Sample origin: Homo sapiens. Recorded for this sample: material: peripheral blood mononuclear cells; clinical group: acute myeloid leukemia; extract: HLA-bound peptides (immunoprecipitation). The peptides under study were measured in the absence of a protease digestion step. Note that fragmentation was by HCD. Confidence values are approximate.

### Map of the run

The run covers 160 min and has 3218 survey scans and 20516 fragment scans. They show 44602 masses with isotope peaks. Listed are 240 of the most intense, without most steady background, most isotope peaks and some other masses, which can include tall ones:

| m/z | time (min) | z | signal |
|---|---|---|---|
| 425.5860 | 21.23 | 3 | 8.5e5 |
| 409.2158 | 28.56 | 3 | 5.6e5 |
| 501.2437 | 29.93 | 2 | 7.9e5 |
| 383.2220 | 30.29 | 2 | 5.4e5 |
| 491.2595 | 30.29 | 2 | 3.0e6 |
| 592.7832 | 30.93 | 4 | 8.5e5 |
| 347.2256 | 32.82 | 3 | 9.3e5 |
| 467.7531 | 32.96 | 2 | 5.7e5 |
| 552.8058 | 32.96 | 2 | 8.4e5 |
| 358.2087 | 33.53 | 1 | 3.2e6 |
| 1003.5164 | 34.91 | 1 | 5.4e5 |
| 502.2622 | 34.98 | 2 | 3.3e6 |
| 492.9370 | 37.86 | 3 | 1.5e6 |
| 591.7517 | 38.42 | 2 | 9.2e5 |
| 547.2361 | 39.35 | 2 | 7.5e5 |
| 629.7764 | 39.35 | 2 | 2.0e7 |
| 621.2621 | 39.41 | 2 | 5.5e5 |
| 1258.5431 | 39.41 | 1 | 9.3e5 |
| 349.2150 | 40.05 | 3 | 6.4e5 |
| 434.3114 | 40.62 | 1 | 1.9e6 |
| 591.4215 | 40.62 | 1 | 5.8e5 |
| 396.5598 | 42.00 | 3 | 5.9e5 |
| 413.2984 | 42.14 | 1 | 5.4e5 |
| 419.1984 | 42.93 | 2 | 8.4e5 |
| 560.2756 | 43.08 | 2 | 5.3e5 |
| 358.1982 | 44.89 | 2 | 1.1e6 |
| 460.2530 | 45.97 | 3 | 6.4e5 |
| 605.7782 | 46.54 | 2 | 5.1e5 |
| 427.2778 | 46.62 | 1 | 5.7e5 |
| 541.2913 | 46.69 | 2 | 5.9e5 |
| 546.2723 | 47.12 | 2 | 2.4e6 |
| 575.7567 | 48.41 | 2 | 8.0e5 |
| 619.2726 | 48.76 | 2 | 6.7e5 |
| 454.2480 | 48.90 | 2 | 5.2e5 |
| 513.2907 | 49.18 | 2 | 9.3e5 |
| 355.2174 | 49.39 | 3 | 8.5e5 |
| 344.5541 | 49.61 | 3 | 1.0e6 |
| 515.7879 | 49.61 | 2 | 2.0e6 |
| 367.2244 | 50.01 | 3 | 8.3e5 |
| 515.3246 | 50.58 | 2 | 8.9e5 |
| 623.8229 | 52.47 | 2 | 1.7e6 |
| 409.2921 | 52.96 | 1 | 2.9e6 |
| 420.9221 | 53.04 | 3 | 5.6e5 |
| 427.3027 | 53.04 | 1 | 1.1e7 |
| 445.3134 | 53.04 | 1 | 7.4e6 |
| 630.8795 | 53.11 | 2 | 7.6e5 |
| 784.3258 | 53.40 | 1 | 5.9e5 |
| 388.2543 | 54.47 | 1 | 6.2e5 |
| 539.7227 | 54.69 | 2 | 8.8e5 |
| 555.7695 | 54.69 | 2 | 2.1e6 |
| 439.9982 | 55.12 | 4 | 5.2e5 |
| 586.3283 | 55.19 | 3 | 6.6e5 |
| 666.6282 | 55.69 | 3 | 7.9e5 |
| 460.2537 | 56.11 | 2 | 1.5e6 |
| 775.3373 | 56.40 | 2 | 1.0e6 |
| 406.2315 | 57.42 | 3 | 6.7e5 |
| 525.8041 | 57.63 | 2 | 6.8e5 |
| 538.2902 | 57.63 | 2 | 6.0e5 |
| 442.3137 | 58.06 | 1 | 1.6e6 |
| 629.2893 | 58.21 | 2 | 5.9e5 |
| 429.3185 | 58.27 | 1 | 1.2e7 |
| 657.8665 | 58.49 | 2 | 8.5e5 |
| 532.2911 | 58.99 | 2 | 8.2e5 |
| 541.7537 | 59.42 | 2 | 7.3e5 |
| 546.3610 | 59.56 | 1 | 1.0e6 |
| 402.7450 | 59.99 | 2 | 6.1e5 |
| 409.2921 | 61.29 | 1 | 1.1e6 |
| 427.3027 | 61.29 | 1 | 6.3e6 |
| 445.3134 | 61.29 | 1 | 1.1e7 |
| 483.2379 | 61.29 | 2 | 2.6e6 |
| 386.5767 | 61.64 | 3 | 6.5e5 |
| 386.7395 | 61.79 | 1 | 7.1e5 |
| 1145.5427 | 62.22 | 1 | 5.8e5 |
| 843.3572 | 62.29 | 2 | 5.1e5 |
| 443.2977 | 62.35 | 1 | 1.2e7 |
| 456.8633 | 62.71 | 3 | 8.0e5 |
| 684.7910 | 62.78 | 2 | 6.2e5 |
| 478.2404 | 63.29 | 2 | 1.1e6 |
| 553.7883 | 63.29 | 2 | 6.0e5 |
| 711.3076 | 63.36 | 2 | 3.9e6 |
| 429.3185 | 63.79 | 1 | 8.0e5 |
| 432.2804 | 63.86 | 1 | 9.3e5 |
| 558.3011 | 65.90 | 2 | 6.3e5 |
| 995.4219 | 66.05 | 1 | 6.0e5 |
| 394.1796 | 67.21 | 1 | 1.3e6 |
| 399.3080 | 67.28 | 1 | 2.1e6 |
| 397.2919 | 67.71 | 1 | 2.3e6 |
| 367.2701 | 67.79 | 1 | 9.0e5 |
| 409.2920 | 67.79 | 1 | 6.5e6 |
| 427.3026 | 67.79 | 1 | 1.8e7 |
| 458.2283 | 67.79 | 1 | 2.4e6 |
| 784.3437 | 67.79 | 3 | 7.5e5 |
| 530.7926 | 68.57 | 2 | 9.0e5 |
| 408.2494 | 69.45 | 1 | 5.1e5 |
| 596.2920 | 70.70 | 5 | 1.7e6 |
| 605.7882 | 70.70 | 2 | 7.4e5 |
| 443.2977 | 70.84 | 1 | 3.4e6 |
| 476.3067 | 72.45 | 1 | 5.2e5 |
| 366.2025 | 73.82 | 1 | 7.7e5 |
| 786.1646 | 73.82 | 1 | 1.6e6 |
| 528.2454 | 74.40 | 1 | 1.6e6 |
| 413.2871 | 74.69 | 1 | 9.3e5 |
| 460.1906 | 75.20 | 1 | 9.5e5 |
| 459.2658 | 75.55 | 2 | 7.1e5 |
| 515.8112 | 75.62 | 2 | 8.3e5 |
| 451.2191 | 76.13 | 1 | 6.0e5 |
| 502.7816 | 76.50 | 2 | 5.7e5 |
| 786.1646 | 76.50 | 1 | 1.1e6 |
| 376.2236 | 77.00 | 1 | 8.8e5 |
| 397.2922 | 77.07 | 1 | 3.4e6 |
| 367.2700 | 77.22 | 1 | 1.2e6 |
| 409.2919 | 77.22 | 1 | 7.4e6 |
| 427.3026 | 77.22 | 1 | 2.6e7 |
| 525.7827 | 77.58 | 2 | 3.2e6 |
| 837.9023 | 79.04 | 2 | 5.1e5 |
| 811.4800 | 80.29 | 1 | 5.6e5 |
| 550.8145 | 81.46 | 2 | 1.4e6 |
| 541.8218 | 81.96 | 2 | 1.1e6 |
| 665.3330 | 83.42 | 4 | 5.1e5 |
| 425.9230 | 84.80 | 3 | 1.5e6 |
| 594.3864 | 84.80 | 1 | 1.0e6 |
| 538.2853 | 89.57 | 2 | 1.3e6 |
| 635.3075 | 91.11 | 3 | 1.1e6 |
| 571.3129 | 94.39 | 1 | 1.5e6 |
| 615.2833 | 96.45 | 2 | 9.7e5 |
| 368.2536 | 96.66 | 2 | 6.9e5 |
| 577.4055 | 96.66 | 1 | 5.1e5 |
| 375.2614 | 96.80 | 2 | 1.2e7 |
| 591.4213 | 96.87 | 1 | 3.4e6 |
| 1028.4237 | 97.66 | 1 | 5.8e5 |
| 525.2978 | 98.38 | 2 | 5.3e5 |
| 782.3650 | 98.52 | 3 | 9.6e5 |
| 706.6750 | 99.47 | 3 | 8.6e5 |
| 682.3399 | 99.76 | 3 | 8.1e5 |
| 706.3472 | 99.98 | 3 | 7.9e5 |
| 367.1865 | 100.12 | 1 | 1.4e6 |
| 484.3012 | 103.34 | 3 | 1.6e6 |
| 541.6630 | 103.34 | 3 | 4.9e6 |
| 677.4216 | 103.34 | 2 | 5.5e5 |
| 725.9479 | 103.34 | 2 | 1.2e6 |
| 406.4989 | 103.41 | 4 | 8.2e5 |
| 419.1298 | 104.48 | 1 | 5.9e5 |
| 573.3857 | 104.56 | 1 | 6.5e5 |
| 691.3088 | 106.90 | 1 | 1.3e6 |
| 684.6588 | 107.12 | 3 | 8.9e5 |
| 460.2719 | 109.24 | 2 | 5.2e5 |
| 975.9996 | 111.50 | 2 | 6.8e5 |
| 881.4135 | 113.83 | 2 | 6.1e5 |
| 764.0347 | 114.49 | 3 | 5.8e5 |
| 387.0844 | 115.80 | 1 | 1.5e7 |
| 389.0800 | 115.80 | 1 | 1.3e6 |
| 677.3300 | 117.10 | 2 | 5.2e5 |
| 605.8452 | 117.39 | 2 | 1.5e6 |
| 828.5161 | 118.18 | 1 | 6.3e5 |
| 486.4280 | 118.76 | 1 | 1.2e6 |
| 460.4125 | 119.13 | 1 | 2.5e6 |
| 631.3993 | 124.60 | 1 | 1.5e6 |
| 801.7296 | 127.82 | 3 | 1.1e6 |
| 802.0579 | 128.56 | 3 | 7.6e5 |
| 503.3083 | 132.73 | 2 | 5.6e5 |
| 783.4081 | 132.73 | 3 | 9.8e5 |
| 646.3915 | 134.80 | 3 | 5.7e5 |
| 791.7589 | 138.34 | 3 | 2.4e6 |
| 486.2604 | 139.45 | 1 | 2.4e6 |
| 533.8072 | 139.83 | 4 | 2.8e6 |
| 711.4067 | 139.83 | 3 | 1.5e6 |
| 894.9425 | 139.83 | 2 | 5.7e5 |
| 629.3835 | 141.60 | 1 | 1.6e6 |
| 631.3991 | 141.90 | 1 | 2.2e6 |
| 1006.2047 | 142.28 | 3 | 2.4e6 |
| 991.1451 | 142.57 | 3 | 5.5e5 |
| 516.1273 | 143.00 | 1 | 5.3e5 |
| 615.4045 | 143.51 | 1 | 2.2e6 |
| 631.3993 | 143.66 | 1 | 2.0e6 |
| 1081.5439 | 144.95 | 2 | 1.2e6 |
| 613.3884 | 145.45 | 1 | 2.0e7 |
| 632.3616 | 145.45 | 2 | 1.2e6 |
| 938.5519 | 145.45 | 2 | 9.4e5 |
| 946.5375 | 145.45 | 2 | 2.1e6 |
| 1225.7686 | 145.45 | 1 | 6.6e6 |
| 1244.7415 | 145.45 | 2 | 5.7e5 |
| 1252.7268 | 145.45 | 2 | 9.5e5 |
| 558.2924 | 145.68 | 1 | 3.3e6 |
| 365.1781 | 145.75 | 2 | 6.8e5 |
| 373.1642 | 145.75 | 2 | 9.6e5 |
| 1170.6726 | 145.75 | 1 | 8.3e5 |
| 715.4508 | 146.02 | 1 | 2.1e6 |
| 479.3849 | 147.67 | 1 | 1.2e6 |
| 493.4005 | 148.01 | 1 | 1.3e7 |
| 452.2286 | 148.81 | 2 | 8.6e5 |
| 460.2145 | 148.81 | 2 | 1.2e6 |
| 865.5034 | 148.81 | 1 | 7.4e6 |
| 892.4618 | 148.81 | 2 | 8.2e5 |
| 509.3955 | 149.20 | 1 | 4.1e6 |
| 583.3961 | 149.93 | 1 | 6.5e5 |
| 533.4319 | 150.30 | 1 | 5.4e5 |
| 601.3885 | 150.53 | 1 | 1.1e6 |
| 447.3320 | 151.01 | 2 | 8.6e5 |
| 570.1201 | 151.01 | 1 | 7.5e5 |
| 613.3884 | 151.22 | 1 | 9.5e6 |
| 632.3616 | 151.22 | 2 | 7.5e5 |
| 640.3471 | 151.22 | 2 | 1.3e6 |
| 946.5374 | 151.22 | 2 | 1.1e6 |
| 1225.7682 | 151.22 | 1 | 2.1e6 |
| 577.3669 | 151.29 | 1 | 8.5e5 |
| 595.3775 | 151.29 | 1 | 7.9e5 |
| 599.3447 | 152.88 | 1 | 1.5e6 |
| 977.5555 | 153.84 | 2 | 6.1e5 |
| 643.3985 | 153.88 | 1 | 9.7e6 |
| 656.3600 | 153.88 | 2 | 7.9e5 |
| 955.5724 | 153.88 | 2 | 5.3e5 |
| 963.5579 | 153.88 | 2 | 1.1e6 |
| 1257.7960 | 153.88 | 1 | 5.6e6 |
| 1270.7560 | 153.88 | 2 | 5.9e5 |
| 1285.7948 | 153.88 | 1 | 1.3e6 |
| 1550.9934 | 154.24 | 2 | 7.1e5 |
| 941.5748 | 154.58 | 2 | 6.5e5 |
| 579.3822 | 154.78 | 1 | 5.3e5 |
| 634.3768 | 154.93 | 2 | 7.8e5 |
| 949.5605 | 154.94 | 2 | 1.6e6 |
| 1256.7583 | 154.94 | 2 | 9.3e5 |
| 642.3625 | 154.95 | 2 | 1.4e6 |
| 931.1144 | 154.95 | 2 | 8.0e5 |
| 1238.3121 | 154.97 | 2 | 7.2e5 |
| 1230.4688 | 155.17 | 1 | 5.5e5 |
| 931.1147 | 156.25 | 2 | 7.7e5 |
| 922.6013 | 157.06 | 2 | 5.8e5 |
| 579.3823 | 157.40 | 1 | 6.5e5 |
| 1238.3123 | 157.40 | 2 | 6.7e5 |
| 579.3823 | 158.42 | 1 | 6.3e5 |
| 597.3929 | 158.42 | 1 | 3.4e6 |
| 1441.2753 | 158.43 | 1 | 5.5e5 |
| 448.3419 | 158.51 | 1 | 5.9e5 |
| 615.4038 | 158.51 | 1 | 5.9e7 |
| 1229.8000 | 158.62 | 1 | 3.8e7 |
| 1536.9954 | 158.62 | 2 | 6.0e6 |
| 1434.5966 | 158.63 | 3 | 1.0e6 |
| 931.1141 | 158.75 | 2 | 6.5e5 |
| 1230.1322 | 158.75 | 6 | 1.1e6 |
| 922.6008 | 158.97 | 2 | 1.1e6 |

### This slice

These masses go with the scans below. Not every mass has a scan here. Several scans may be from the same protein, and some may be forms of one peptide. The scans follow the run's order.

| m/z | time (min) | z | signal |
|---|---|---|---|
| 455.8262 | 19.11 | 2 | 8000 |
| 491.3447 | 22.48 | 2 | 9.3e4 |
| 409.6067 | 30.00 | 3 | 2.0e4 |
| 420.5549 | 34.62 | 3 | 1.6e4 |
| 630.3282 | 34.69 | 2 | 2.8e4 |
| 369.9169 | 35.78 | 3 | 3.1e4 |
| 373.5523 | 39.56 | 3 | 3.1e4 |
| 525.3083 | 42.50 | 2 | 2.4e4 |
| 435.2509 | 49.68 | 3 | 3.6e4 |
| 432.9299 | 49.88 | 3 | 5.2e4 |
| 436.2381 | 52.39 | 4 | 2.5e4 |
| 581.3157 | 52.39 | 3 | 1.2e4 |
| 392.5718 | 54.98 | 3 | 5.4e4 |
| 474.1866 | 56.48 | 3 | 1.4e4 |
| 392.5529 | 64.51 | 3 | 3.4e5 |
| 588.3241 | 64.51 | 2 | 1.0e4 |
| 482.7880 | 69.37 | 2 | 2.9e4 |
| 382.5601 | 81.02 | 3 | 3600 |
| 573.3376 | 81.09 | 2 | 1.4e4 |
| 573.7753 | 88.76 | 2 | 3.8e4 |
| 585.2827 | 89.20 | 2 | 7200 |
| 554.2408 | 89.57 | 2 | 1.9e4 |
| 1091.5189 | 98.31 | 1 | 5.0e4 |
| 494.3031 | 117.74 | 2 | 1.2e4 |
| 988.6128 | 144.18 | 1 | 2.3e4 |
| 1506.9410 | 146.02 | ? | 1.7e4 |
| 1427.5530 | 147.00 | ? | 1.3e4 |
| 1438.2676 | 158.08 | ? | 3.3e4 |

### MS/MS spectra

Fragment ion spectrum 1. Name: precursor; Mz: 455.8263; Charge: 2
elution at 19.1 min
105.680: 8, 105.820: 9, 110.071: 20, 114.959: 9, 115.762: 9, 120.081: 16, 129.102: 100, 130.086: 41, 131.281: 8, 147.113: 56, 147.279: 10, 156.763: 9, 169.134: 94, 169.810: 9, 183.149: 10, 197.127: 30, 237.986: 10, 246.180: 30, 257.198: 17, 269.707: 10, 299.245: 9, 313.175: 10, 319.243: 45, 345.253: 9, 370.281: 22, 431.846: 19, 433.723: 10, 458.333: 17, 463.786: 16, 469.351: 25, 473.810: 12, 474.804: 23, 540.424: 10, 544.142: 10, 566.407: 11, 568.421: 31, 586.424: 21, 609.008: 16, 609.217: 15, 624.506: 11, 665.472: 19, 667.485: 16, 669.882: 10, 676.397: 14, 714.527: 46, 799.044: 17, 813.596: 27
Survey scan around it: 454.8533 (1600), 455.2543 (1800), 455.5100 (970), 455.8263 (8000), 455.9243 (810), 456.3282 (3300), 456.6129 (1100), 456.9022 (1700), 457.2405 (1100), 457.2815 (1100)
Identified fragments: 147.113 y1, 246.180 y2, 345.253 y3, 458.333 y4, 586.424 y5, 714.527 y6, 813.596 y7, 197.127 b2, 566.407 b5, 665.472 b6, 129.102 y1-H2O, 130.086 y1-NH3, 169.134 a2, 257.198 internal KK, 370.281 internal KKL, 469.351 internal VKKL
What it could be: {"PVKKLVVK": "99%"}
From: Large ribosomal subunit protein eL22 (RPL22, P35268)

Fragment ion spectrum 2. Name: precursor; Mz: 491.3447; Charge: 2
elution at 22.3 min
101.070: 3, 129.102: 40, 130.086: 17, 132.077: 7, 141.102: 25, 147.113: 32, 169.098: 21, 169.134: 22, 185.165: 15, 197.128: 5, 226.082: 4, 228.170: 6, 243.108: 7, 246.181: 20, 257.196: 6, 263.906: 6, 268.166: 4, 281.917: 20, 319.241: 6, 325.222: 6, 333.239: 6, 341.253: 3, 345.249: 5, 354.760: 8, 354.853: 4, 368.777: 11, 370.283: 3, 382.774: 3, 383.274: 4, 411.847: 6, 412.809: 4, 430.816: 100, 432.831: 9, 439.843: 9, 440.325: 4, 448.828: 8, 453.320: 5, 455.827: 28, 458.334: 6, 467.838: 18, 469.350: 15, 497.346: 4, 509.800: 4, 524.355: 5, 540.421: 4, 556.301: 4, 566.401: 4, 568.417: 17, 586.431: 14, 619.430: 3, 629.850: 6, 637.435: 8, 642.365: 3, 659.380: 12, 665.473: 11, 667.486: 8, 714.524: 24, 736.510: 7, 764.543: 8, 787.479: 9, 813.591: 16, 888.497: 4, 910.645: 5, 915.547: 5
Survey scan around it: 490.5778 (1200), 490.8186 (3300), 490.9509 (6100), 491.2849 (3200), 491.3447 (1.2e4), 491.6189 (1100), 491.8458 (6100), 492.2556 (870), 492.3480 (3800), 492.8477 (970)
Against scan 1, the neutral mass is about 71.04 Da heavier. The peaks in common include scan 1's y1, y2, y3, y4, y5, y6 and y7. Moved by the same mass: scan 1's b2 to 268.166 (b3 here), b5 to 637.435 (b6 here), b6 to 736.510 (b7 here).
Identified fragments: 147.113 y1, 246.181 y2, 345.249 y3, 458.334 y4, 586.431 y5, 714.524 y6, 813.591 y7, 910.645 y8, 455.827 y8²⁺, 169.098 b2, 268.166 b3, 524.355 b5, 637.435 b6, 736.510 b7, 129.102 y1-H2O, 130.086 y1-NH3, 228.170 y2-H2O, 440.325 y4-H2O, 619.430 b6-H2O, 141.102 a2, 325.222 internal PVK, 341.253 internal KLV, 370.283 internal KKL, 453.320 internal PVKK, 469.350 internal VKKL, 566.401 internal PVKKL, 665.473 internal PVKKLV
What it could be: {"APVKKLVVK": "99%"}
From: Large ribosomal subunit protein eL22 (RPL22, P35268)

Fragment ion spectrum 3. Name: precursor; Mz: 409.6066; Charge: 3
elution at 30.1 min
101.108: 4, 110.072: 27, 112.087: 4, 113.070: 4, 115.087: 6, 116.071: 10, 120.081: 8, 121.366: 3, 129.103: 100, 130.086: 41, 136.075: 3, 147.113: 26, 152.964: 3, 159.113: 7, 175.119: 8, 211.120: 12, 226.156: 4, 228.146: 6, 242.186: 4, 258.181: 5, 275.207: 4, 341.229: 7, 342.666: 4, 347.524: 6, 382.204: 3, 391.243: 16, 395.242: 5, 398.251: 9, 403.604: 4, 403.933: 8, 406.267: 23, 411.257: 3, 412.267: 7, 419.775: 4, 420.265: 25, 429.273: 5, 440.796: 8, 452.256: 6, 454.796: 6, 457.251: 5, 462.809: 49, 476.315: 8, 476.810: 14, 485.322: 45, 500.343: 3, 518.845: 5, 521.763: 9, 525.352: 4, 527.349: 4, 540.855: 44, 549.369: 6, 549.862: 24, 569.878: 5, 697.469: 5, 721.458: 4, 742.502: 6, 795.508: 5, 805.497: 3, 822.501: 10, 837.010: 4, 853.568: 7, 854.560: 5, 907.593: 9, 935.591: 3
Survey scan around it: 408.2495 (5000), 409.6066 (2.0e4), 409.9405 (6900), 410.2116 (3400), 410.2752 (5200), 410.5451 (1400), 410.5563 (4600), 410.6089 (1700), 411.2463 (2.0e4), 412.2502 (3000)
Identified fragments: 147.113 y1, 275.207 y2, 500.343 y9²⁺, 228.146 b2, 341.229 b3, 412.267 b4, 525.352 b5, 420.265 b8²⁺, 476.810 b9²⁺, 540.855 b10²⁺, 129.103 y1-H2O, 130.086 y1-NH3, 258.181 y2-NH3, 569.878 y10-NH3²⁺, 211.120 b2-NH3, 395.242 b4-NH3, 822.501 b8-NH3, 411.257 b8-H2O²⁺, 403.604 prec-H2O³⁺, 403.933 prec-NH3³⁺, 398.251 internal AIRG, 101.108 immonium K, 112.087 immonium R-NH3
What it could be: {"ARIAIRGTIKK": "99%"}
From: Protein-L-isoaspartate O-methyltransferase domain-containing protein 2 (PCMTD2, Q9NV79)

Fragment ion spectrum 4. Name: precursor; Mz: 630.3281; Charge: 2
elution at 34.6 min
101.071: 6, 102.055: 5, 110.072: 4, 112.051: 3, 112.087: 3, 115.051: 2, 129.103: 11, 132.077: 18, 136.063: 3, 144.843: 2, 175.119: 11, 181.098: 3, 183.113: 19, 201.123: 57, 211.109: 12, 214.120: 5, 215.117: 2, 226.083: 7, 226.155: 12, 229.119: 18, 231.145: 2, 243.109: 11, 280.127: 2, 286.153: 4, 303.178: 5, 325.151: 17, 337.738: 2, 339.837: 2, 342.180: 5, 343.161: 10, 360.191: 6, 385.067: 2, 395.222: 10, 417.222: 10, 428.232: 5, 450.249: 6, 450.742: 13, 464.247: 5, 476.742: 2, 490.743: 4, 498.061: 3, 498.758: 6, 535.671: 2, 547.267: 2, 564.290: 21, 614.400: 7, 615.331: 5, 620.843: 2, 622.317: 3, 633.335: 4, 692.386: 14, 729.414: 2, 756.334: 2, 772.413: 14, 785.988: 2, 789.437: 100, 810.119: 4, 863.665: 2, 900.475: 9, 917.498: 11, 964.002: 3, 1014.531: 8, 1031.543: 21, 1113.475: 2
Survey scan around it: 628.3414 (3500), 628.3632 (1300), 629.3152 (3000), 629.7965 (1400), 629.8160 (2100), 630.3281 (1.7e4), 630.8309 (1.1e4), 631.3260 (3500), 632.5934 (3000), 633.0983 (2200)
Identified fragments: 175.119 y1, 303.178 y2, 417.222 y3, 564.290 y4, 692.386 y5, 789.437 y6, 395.222 y6²⁺, 917.498 y7, 1031.543 y8, 229.119 b2, 343.161 b3, 286.153 y2-NH3, 547.267 y4-NH3, 772.413 y6-NH3, 900.475 y7-NH3, 450.742 y7-NH3²⁺, 211.109 b2-H2O, 325.151 b3-H2O, 102.055 a1, 201.123 a2, 214.120 internal VN, 226.155 internal PK, 243.109 internal NQ, 342.180 internal VNQ, 101.071 immonium Q, 112.087 immonium R-NH3
What it could be: {"EVNQPKFNQR": "99%"}
From: Regulator of nonsense transcripts 2 (UPF2, Q9HAU5)

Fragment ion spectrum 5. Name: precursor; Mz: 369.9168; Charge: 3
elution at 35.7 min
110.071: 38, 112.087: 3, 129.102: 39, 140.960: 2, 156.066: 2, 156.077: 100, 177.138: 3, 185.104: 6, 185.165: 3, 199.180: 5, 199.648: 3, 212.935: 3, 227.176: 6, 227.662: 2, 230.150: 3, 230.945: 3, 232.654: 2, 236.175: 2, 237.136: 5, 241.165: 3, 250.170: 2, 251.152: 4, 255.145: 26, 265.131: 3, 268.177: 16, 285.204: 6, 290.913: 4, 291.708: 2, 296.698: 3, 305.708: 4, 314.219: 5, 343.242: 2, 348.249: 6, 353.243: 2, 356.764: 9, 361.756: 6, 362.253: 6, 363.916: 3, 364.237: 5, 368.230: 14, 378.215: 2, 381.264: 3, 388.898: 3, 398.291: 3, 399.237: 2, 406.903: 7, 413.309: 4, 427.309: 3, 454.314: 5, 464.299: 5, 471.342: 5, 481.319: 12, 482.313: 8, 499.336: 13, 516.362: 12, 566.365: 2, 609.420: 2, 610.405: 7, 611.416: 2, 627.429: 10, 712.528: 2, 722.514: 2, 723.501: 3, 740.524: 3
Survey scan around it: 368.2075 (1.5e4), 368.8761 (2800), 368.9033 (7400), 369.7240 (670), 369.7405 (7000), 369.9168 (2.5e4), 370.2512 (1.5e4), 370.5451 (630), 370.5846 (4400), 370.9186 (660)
Identified fragments: 156.077 y1, 255.145 y2, 368.230 y3, 481.319 y4, 241.165 y4²⁺, 609.420 y5, 285.204 b2, 398.291 b3, 199.648 b3²⁺, 499.336 b4, 250.170 b4²⁺, 627.429 b5, 314.219 b5²⁺, 740.524 b6, 427.309 b7²⁺, 237.136 y2-H2O, 296.698 y5-NH3²⁺, 268.177 b2-NH3, 381.264 b3-NH3, 482.313 b4-NH3, 610.405 b5-NH3, 305.708 b5-NH3²⁺, 722.514 b6-H2O, 723.501 b6-NH3, 361.756 b6-H2O²⁺, 362.253 b6-NH3²⁺, 471.342 a4, 363.916 prec-H2O³⁺, 364.237 prec-NH3³⁺, 199.180 internal LL-CO, 227.176 internal LL, 230.150 internal TK, 110.071 immonium H, 112.087 immonium R-NH3
What it could be: {"KRLTKLLVH": "99%"}
From: Membrane-spanning 4-domains subfamily A member 6A (MS4A6A, Q9H2W1)

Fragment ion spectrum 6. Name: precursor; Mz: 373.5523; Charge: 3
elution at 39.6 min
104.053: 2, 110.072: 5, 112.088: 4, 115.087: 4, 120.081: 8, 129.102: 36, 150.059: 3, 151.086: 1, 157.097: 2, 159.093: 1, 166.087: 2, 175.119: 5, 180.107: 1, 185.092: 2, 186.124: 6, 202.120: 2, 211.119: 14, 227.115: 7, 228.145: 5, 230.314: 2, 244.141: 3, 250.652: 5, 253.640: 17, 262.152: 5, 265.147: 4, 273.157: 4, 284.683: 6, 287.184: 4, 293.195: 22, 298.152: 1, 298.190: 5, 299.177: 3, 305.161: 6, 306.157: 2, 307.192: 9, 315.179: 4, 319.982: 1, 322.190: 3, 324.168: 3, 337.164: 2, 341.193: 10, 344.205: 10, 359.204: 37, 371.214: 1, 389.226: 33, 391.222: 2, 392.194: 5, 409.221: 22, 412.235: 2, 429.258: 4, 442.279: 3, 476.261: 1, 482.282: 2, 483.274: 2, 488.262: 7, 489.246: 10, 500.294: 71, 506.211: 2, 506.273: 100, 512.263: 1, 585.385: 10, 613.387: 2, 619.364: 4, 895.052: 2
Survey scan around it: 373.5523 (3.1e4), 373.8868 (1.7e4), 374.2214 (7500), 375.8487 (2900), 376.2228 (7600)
Identified fragments: 166.087 y1, 322.190 y2, 409.221 y3, 506.273 y4, 253.640 y4²⁺, 619.364 y5, 228.145 b2, 315.179 b3, 500.294 b5, 250.652 b5²⁺, 613.387 b6, 307.192 b6²⁺, 305.161 y2-NH3, 392.194 y3-NH3, 488.262 y4-H2O, 489.246 y4-NH3, 211.119 b2-NH3, 298.152 b3-NH3, 482.282 b5-H2O, 483.274 b5-NH3, 298.190 b6-H2O²⁺, 287.184 a3, 585.385 a6, 157.097 internal PS-CO, 185.092 internal PS, 186.124 internal GK, 244.141 internal RS, 273.157 internal SGK, 341.193 internal PSR, 429.258 internal RSGK, 112.088 immonium R-NH3, 120.081 immonium F
What it could be: {"ARSGKIPSRF": "99%"}
From: Zinc finger protein 770 (ZNF770, Q6IQ21)

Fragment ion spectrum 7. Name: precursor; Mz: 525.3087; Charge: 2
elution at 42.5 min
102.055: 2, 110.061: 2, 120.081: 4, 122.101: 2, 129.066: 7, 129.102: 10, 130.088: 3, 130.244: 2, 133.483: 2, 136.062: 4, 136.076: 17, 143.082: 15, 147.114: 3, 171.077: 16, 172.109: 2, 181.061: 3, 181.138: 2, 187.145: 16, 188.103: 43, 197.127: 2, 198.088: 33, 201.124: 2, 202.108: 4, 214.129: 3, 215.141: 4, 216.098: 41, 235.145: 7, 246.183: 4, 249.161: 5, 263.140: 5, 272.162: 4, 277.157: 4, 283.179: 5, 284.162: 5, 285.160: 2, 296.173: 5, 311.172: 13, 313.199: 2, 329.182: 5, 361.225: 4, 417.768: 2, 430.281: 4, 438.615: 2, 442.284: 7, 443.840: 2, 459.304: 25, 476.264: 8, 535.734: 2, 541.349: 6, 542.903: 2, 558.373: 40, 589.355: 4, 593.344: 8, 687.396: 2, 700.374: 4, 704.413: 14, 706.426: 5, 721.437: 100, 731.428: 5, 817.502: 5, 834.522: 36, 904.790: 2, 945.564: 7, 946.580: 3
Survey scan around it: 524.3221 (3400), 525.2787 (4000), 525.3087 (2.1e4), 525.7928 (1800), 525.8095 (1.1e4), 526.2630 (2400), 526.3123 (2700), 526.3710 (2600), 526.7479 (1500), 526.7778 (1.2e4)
Identified fragments: 147.114 y1, 246.183 y2, 459.304 y4, 558.373 y5, 721.437 y6, 361.225 y6²⁺, 834.522 y7, 417.768 y7²⁺, 216.098 b2, 329.182 b3, 129.102 y1-H2O, 130.088 y1-NH3, 541.349 y5-NH3, 704.413 y6-NH3, 817.502 y7-NH3, 198.088 b2-H2O, 311.172 b3-H2O, 188.103 a2, 187.145 internal TI-CO, 197.127 internal TI-H2O, 214.129 internal GR, 215.141 internal TI, 235.145 internal YV-CO, 249.161 internal IY-CO, 263.140 internal YV, 277.157 internal IY, 313.199 internal VGR, 476.264 internal YVGR, 136.076 immonium Y
What it could be: {"NTIYVGRVK": "99%"}
From: Retinoblastoma-like protein 1 (RBL1, P28749)

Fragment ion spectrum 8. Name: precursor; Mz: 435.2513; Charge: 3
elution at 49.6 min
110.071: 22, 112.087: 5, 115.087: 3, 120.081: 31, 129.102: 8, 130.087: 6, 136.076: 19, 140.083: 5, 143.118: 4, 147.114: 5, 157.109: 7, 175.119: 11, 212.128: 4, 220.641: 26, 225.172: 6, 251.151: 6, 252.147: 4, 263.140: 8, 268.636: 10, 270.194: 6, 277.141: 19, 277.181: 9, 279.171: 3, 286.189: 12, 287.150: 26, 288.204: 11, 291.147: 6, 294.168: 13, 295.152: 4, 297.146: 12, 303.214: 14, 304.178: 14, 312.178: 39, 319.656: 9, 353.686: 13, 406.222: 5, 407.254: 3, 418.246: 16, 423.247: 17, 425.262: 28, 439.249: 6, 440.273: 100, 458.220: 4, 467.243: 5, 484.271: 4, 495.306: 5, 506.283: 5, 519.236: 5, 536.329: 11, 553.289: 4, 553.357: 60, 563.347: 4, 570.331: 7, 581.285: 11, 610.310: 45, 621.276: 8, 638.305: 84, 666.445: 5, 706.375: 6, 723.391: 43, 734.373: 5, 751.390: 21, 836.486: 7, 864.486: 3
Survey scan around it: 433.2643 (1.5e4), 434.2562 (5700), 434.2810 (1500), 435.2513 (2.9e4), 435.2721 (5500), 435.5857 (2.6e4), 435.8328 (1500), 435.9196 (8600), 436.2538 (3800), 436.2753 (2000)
Identified fragments: 147.114 y1, 303.214 y2, 440.273 y3, 220.641 y3²⁺, 553.357 y4, 277.181 y4²⁺, 666.445 y5, 304.178 b2, 467.243 b3, 581.285 b4, 291.147 b4²⁺, 638.305 b5, 319.656 b5²⁺, 751.390 b6, 129.102 y1-H2O, 130.087 y1-NH3, 286.189 y2-NH3, 423.247 y3-NH3, 212.128 y3-NH3²⁺, 536.329 y4-NH3, 570.331 y9-NH3²⁺, 287.150 b2-NH3, 621.276 b5-NH3, 439.249 a3, 553.289 a4, 610.310 a5, 723.391 a6, 251.151 internal IH, 294.168 internal HR, 407.254 internal IHR, 110.071 immonium H, 112.087 immonium R-NH3, 120.081 immonium F, 136.076 immonium Y
What it could be: {"FRYNGLIHRK": "99%"}
From: Large ribosomal subunit protein eL28 (RPL28, P46779)

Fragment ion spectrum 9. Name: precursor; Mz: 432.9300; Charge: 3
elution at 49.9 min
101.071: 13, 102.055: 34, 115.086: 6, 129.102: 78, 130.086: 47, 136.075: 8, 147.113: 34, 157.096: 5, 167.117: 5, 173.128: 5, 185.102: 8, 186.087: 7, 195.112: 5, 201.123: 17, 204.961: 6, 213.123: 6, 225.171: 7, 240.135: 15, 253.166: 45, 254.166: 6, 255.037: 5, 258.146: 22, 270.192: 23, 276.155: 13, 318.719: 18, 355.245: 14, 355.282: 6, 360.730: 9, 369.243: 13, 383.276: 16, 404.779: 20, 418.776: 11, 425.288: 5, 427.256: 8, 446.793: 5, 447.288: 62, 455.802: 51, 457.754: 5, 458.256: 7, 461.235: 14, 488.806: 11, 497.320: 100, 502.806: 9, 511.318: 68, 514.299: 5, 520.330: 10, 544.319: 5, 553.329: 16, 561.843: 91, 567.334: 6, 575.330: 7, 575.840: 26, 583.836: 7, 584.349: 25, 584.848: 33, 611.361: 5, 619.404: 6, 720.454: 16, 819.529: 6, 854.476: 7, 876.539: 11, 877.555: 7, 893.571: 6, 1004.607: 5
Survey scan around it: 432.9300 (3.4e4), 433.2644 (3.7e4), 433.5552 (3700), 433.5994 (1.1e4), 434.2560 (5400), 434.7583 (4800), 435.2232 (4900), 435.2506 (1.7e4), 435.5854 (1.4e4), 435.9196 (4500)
Identified fragments: 147.113 y1, 276.155 y2, 461.235 y4, 457.754 y8²⁺, 514.299 y9²⁺, 270.192 b2, 383.276 b3, 318.719 b5²⁺, 369.243 b6²⁺, 418.776 b7²⁺, 893.571 b8, 447.288 b8²⁺, 511.318 b9²⁺, 575.840 b10²⁺, 129.102 y1-H2O, 130.086 y1-NH3, 258.146 y2-H2O, 583.836 y10-NH3²⁺, 253.166 b2-NH3, 619.404 b5-NH3, 720.454 b6-NH3, 360.730 b6-NH3²⁺, 819.529 b7-NH3, 876.539 b8-NH3, 1004.607 b9-NH3, 502.806 b9-NH3²⁺, 355.282 a3, 427.256 prec-NH3³⁺, 157.096 internal VG, 173.128 internal TV-CO, 186.087 internal GQ, 201.123 internal TV, 101.071 immonium Q, 102.055 immonium E
What it could be: {"IRIPRTVGQEK": "99%"}
From: Glutamine synthetase (GLUL, P15104)

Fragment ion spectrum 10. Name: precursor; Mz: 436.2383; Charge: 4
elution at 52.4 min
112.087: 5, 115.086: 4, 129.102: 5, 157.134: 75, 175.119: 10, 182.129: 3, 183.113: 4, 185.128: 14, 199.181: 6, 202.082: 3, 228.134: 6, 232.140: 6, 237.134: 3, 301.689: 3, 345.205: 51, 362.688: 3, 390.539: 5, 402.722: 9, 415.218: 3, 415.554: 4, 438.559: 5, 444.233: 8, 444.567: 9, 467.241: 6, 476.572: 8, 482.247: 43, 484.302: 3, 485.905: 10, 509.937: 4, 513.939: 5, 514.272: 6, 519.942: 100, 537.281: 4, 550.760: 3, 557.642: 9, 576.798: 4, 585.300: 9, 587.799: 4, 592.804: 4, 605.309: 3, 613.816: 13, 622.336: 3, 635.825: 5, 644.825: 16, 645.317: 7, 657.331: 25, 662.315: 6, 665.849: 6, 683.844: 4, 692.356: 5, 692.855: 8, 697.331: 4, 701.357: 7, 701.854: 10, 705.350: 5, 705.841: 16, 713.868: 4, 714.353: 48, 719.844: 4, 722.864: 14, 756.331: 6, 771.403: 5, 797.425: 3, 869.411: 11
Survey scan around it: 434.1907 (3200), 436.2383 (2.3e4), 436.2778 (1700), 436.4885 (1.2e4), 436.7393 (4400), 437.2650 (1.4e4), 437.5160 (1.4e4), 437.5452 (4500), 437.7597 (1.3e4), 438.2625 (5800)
Identified fragments: 175.119 y1, 232.140 y2, 301.689 y5²⁺, 345.205 y6²⁺, 402.722 y7²⁺, 467.241 y8²⁺, 622.336 y11²⁺, 415.218 y11³⁺, 665.849 y12²⁺, 444.233 y12³⁺, 722.864 y13²⁺, 482.247 y13³⁺, 519.942 y14³⁺, 557.642 y15³⁺, 185.128 b2, 484.302 y4-NH3, 585.300 y10-NH3²⁺, 613.816 y11-NH3²⁺, 657.331 y12-NH3²⁺, 713.868 y13-H2O²⁺, 714.353 y13-NH3²⁺, 157.134 a2, 202.082 internal NS, 228.134 internal IN, 112.087 immonium R-NH3, 415.554 y11³⁺ 13C, 444.567 y12³⁺ 13C
What it could be: {"AIINSGPREDSTRIGR": "99%"}
From: Small ribosomal subunit protein uS7 (RPS5, P46782)

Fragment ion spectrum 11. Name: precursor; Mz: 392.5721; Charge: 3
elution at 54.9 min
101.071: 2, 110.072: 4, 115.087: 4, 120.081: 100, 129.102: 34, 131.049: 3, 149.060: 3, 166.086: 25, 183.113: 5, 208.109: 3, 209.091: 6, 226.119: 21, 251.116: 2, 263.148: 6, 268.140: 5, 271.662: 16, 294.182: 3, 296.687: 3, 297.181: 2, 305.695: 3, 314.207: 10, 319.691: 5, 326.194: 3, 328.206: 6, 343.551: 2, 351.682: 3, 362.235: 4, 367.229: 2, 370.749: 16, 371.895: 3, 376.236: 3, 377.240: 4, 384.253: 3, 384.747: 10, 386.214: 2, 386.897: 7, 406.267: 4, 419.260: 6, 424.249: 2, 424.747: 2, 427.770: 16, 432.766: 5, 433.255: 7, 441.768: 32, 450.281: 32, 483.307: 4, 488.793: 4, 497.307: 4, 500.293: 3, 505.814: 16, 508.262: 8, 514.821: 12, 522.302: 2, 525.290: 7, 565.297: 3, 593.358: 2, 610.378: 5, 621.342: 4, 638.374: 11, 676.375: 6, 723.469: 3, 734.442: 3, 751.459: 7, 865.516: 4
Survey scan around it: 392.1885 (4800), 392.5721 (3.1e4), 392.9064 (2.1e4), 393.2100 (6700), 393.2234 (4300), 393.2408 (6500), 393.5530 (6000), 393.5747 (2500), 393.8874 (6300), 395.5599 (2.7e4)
Identified fragments: 166.086 y1, 294.182 y2, 386.214 b3, 271.662 b4²⁺, 328.206 b5²⁺, 384.747 b6²⁺, 441.768 b7²⁺, 505.814 b8²⁺, 268.140 b2-NH3, 525.290 b4-NH3, 263.148 b4-NH3²⁺, 638.374 b5-NH3, 319.691 b5-NH3²⁺, 751.459 b6-NH3, 376.236 b6-NH3²⁺, 432.766 b7-H2O²⁺, 433.255 b7-NH3²⁺, 497.307 b8-NH3²⁺, 101.071 a1, 386.897 prec-NH3³⁺, 120.081 immonium F
What it could be: {"QRTRLLNKF": "99%"}
From: Beta-catenin-like protein 1 (CTNNBL1, Q8WYA6)

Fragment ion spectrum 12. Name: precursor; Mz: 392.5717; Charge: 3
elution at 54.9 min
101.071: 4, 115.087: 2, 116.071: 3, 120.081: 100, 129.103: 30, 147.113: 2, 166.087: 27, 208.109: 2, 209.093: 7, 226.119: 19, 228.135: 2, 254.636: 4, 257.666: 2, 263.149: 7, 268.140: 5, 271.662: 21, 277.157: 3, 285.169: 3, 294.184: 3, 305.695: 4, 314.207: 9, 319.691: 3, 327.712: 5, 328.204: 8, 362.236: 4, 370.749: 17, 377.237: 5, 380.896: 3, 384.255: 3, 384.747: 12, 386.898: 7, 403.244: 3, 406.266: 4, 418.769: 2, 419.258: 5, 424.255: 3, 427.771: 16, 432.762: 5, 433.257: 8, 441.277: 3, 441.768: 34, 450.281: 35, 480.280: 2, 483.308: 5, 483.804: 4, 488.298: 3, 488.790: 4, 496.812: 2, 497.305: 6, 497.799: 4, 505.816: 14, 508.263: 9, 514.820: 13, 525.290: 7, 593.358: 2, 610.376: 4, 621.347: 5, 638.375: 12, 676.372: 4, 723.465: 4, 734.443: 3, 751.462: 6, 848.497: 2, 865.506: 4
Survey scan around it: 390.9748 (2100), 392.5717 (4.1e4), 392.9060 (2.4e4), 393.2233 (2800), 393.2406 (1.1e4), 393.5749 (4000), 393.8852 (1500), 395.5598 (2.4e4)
Same precursor as scan 11 and at about the same time. The peaks in common include that scan's b4²⁺, b5²⁺, b6²⁺, b7²⁺, b8²⁺, y1 and y2.
Identified fragments: 166.087 y1, 294.184 y2, 285.169 b2, 271.662 b4²⁺, 328.204 b5²⁺, 384.747 b6²⁺, 441.768 b7²⁺, 505.816 b8²⁺, 277.157 y2-NH3, 268.140 b2-NH3, 525.290 b4-NH3, 263.149 b4-NH3²⁺, 638.375 b5-NH3, 319.691 b5-NH3²⁺, 751.462 b6-NH3, 865.506 b7-NH3, 432.762 b7-H2O²⁺, 433.257 b7-NH3²⁺, 496.812 b8-H2O²⁺, 497.305 b8-NH3²⁺, 101.071 a1, 386.898 prec-NH3³⁺, 228.135 internal LN, 120.081 immonium F
What it could be: {"QRTRLLNKF": "99%"}
From: Beta-catenin-like protein 1 (CTNNBL1, Q8WYA6)

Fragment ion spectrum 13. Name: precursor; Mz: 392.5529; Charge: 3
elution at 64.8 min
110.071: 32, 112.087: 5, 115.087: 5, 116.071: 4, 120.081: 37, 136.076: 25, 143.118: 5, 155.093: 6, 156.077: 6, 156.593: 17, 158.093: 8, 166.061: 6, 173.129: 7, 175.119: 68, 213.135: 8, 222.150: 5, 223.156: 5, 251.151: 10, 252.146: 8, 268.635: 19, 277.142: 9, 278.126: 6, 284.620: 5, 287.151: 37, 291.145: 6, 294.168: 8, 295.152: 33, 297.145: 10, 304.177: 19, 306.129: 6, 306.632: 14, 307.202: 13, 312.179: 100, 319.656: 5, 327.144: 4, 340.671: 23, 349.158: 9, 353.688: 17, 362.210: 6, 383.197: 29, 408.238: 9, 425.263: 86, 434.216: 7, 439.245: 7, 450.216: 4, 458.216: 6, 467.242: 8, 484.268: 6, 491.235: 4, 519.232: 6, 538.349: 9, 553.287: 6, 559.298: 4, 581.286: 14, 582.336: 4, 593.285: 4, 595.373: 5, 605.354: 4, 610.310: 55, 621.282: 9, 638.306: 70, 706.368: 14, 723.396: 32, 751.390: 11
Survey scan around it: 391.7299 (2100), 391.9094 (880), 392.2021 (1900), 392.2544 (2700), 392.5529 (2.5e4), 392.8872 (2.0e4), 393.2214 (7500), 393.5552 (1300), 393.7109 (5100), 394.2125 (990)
Compared with scan 8, this peptide measures about 128.10 Da lighter. Shared peaks include scan 8's b2, b3, b4, b4²⁺, b5, b5²⁺ and b6. Moved by the same mass, divided by the ion's charge: that scan's y2 to 175.119 (y1 here), y3 to 312.179 (y2 here), y3²⁺ to 156.593 (y2²⁺ here), y4 to 425.263 (y3 here), y4²⁺ to 213.135 (y3²⁺ here).
Identified fragments: 175.119 y1, 312.179 y2, 156.593 y2²⁺, 425.263 y3, 213.135 y3²⁺, 538.349 y4, 595.373 y5, 304.177 b2, 467.242 b3, 581.286 b4, 291.145 b4²⁺, 638.306 b5, 319.656 b5²⁺, 751.390 b6, 158.093 y1-NH3, 294.168 y2-H2O, 295.152 y2-NH3, 408.238 y3-NH3, 287.151 b2-NH3, 450.216 b3-NH3, 621.282 b5-NH3, 439.245 a3, 553.287 a4, 610.310 a5, 723.396 a6, 223.156 internal IH-CO, 251.151 internal IH, 434.216 internal RYN, 491.235 internal RYNG, 110.071 immonium H, 112.087 immonium R-NH3, 120.081 immonium F, 136.076 immonium Y
What it could be: {"FRYNGLIHR": "99%"}
From: Large ribosomal subunit protein eL28 (RPL28, P46779)

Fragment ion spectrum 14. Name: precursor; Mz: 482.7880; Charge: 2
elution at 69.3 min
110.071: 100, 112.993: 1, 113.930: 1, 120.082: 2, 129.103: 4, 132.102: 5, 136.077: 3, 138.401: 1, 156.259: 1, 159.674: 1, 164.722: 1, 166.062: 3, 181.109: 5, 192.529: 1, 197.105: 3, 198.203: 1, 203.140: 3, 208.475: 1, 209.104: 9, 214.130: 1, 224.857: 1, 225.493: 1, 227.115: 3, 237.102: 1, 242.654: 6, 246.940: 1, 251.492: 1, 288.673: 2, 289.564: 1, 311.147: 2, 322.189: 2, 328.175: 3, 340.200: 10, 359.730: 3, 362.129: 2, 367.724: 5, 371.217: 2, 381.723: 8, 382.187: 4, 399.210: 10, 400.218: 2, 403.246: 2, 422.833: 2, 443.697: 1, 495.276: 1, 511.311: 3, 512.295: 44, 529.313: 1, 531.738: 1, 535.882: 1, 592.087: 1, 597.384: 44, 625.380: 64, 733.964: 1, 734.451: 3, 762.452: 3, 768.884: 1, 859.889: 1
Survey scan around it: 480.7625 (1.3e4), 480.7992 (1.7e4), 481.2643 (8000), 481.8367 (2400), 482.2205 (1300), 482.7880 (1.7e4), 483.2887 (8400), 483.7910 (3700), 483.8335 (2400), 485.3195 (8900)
Identified fragments: 132.102 y1, 203.140 y2, 340.200 y3, 214.130 b2, 328.175 b3, 399.210 b4, 512.295 b5, 625.380 b6, 381.723 b7²⁺, 322.189 y3-H2O, 197.105 b2-NH3, 311.147 b3-NH3, 382.187 b4-NH3, 371.217 a4, 597.384 a6, 181.109 internal HA-CO, 209.104 internal HA, 110.071 immonium H
What it could be: {"GRNALIHAL": "99%"}
From: 2-5A-dependent ribonuclease (RNASEL, Q05823)

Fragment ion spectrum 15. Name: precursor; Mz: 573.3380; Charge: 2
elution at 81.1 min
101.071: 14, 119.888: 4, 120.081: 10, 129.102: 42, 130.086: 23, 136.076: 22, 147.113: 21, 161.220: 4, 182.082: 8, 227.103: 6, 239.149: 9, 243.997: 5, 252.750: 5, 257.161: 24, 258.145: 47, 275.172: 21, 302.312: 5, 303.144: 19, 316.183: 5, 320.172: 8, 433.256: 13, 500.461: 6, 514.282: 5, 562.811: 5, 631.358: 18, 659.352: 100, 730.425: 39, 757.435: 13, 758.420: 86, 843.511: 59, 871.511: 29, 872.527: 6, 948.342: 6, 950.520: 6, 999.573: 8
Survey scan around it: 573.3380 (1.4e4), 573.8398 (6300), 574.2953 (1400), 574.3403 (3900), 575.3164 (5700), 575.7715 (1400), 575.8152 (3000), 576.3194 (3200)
Identified fragments: 147.113 y1, 275.172 y2, 320.172 b2, 433.256 b3, 659.352 b5, 758.420 b6, 871.511 b7, 999.573 b8, 129.102 y1-H2O, 130.086 y1-NH3, 257.161 y2-H2O, 258.145 y2-NH3, 303.144 b2-NH3, 631.358 a5, 730.425 a6, 843.511 a7, 227.103 internal PE, 101.071 immonium Q, 136.076 immonium Y
What it could be: {"YRLPEVIQK": "99%"}
From: REST corepressor 1 (RCOR1, Q9UKL0)

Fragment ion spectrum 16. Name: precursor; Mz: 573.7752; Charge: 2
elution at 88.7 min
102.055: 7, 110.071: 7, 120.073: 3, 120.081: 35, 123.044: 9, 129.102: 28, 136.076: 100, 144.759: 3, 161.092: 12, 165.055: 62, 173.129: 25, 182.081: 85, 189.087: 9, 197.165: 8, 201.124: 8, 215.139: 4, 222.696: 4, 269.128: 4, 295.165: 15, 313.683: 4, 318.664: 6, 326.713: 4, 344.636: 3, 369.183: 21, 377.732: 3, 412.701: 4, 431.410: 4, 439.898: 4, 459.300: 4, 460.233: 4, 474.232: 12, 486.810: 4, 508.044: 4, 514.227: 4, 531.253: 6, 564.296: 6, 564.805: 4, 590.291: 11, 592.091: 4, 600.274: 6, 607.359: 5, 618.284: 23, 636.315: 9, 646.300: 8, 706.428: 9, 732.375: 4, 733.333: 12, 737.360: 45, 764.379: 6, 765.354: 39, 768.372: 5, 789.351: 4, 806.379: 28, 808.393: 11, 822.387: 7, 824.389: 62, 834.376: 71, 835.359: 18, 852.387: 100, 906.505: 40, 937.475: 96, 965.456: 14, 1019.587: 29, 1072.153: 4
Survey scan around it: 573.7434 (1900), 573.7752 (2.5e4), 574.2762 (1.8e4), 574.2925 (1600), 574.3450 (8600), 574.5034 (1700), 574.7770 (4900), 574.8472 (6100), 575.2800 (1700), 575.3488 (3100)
Identified fragments: 182.081 y1, 295.165 y2, 189.087 b2, 474.232 b4, 531.253 b5, 618.284 b6, 765.354 b7, 852.387 b8, 514.227 b5-NH3, 600.274 b6-H2O, 834.376 b8-H2O, 835.359 b8-NH3, 161.092 a2, 590.291 a6, 737.360 a7, 824.389 a8, 173.129 internal SL-CO, 201.124 internal SL, 102.055 immonium E, 120.081 immonium F, 136.076 immonium Y
What it could be: {"TSERGSFSLY": "99%"}
From: Transcription factor 12 (TCF12, Q99081)

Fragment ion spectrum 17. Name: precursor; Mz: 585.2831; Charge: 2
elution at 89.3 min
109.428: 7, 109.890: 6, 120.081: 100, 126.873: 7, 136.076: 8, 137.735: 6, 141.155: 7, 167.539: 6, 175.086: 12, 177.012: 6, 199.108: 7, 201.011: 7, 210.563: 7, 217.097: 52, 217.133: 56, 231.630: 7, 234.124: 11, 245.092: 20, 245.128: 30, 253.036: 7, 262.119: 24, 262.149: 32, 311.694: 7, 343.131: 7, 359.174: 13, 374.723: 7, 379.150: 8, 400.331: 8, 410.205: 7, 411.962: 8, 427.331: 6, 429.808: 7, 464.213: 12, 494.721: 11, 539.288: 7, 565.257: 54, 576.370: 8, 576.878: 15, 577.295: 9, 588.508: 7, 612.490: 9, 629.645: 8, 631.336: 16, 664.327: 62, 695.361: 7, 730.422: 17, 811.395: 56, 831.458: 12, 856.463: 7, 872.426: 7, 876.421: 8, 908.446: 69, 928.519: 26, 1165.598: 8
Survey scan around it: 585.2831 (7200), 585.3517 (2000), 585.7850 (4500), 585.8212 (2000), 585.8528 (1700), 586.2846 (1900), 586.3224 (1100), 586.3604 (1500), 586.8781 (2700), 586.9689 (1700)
Identified fragments: 262.149 y2, 464.213 y4, 565.257 y5, 664.327 y6, 811.395 y7, 908.446 y8, 262.119 b2, 359.174 b3, 245.128 y2-NH3, 245.092 b2-NH3, 234.124 a2, 120.081 immonium F
What it could be: {"FNPFVTSDRS": "99%"}
From: Large ribosomal subunit protein uL24 (RPL26, P61254) (or a close relative)

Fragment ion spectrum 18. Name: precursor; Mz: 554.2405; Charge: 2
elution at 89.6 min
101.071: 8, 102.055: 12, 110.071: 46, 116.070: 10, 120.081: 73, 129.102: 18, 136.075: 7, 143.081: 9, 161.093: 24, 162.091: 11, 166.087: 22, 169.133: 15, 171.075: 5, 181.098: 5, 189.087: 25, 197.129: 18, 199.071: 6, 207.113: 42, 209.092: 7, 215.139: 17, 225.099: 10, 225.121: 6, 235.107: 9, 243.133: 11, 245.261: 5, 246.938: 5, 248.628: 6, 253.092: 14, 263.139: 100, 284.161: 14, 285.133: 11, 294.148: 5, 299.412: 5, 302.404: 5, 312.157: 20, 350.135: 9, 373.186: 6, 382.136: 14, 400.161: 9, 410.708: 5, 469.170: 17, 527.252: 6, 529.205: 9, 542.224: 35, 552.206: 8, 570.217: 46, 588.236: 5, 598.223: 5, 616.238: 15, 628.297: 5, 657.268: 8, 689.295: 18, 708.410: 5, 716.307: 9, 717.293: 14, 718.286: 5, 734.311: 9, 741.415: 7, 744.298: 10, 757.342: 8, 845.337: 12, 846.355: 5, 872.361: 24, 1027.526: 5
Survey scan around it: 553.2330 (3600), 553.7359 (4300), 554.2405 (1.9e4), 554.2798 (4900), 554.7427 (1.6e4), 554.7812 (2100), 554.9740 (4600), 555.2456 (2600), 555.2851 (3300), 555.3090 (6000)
Identified fragments: 166.087 y1, 263.139 y2, 189.087 b2, 570.217 b5, 717.293 b6, 845.337 b7, 373.186 y3-H2O, 171.075 b2-H2O, 552.206 b5-H2O, 161.093 a2, 542.224 a5, 689.295 a6, 225.099 internal DH-CO, 253.092 internal DH, 285.133 internal HF, 382.136 internal EDH, 400.161 internal DHF, 469.170 internal SEDH, 529.205 internal EDHF, 101.071 immonium Q, 102.055 immonium E, 110.071 immonium H, 120.081 immonium F
What it could be: {"TSEDHFQPF": "99%"}
From: Prothrombin (F2, P00735, Bos taurus), a common contaminant

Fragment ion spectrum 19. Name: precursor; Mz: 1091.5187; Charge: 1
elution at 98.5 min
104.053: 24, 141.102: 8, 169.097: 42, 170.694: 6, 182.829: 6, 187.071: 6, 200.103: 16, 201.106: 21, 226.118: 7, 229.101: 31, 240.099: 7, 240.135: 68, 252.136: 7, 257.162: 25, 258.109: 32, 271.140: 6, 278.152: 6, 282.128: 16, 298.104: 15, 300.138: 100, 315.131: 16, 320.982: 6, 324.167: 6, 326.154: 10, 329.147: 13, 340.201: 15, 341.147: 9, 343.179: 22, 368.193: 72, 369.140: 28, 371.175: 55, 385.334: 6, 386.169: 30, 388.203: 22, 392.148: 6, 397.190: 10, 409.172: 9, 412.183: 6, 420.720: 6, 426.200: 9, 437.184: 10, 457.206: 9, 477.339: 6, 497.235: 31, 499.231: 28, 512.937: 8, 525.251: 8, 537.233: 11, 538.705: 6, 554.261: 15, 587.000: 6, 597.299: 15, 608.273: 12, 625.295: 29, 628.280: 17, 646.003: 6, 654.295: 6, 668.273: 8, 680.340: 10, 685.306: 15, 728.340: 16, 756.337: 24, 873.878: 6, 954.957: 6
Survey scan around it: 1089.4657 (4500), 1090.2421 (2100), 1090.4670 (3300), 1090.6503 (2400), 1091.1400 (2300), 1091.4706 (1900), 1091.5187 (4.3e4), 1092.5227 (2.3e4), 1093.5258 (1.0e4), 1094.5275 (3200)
Identified fragments: 229.101 b2, 300.138 b3, 371.175 b4, 499.231 b5, 628.280 b6, 685.306 b7, 756.337 b8, 668.273 b7-NH3, 201.106 a2, 343.179 a4, 728.340 a8, 240.099 internal EGA-H2O, 240.135 internal PAA, 258.109 internal EGA, 271.140 internal AAQ, 315.131 internal QEG, 329.147 internal AQE, 368.193 internal PAAQ, 386.169 internal AQEG, 497.235 internal PAAQE, 554.261 internal PAAQEG, 104.053 immonium M
What it could be: {"MPAAQEGAVAF": "99%"}
From: Tapasin (TAPBP, O15533)

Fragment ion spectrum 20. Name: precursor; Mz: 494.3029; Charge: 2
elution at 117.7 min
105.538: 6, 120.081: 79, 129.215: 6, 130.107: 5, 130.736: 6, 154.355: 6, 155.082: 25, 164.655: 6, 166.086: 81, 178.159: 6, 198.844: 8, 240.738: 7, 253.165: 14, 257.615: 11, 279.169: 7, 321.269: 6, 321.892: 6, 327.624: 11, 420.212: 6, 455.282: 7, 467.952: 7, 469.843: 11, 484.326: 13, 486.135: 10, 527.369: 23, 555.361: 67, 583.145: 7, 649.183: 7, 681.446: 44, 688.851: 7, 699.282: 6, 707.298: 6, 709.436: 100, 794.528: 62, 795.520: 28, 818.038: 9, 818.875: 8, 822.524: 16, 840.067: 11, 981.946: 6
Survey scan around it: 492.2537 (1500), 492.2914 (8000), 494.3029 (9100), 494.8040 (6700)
Identified fragments: 166.086 y1, 279.169 y2, 484.326 b4, 555.361 b5, 709.436 b7, 822.524 b8, 253.165 b2-NH3, 527.369 a5, 681.446 a7, 794.528 a8, 155.082 internal PG, 120.081 immonium F
What it could be: {"LRTLAPGLF": "99%"}
From: Dehydrogenase/reductase SDR family member 7B (DHRS7B, Q6IAN0)

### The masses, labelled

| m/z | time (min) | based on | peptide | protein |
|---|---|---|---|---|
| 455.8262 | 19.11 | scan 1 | PVKKLVVK | RPL22 |
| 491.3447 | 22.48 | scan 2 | APVKKLVVK | RPL22 |
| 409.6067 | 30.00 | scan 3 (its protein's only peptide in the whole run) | ARIAIRGTIKK | PCMTD2 (rests on one peptide) |
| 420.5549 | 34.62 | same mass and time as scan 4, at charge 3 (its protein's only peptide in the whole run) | EVNQPKFNQR | UPF2 (rests on one peptide) |
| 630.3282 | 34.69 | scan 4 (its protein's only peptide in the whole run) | EVNQPKFNQR | UPF2 (rests on one peptide) |
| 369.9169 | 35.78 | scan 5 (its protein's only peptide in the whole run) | KRLTKLLVH | MS4A6A (rests on one peptide) |
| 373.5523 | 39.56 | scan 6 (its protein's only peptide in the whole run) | ARSGKIPSRF | ZNF770 (rests on one peptide) |
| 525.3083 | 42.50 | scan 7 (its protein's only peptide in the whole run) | NTIYVGRVK | RBL1 (rests on one peptide) |
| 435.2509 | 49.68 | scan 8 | FRYNGLIHRK | RPL28 |
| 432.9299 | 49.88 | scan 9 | IRIPRTVGQEK | GLUL |
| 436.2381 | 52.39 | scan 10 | AIINSGPREDSTRIGR | RPS5 |
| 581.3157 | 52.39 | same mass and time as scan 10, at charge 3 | AIINSGPREDSTRIGR | RPS5 |
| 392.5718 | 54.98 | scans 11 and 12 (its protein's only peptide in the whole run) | QRTRLLNKF | CTNNBL1 (rests on one peptide) |
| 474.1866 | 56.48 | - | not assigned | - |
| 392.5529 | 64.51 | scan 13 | FRYNGLIHR | RPL28 |
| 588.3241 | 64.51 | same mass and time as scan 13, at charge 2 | FRYNGLIHR | RPL28 |
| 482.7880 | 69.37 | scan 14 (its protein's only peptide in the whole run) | GRNALIHAL | RNASEL (rests on one peptide) |
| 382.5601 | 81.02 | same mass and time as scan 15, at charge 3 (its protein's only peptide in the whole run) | YRLPEVIQK | RCOR1 (rests on one peptide) |
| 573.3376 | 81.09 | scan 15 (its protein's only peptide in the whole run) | YRLPEVIQK | RCOR1 (rests on one peptide) |
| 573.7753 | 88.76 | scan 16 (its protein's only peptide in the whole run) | TSERGSFSLY | TCF12 (rests on one peptide) |
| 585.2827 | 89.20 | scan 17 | FNPFVTSDRS | RPL26 (or a close relative) |
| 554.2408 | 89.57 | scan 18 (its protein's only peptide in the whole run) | TSEDHFQPF | F2 of Bos taurus, a contaminant (rests on one peptide) |
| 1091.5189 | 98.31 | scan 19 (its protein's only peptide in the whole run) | MPAAQEGAVAF | TAPBP (rests on one peptide) |
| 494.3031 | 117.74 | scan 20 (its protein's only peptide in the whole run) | LRTLAPGLF | DHRS7B (rests on one peptide) |
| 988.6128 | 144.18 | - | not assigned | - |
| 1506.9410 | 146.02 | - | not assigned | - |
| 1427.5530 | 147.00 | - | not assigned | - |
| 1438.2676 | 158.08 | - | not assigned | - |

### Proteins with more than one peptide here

- Scans 1 and 2: 2 peptides of Large ribosomal subunit protein eL22 (RPL22, P35268). These scans cover residues 2-10 of its 128 residues.
- Scans 8 and 13: 2 peptides of Large ribosomal subunit protein eL28 (RPL28, P46779). These scans cover residues 38-47 of its 137 residues.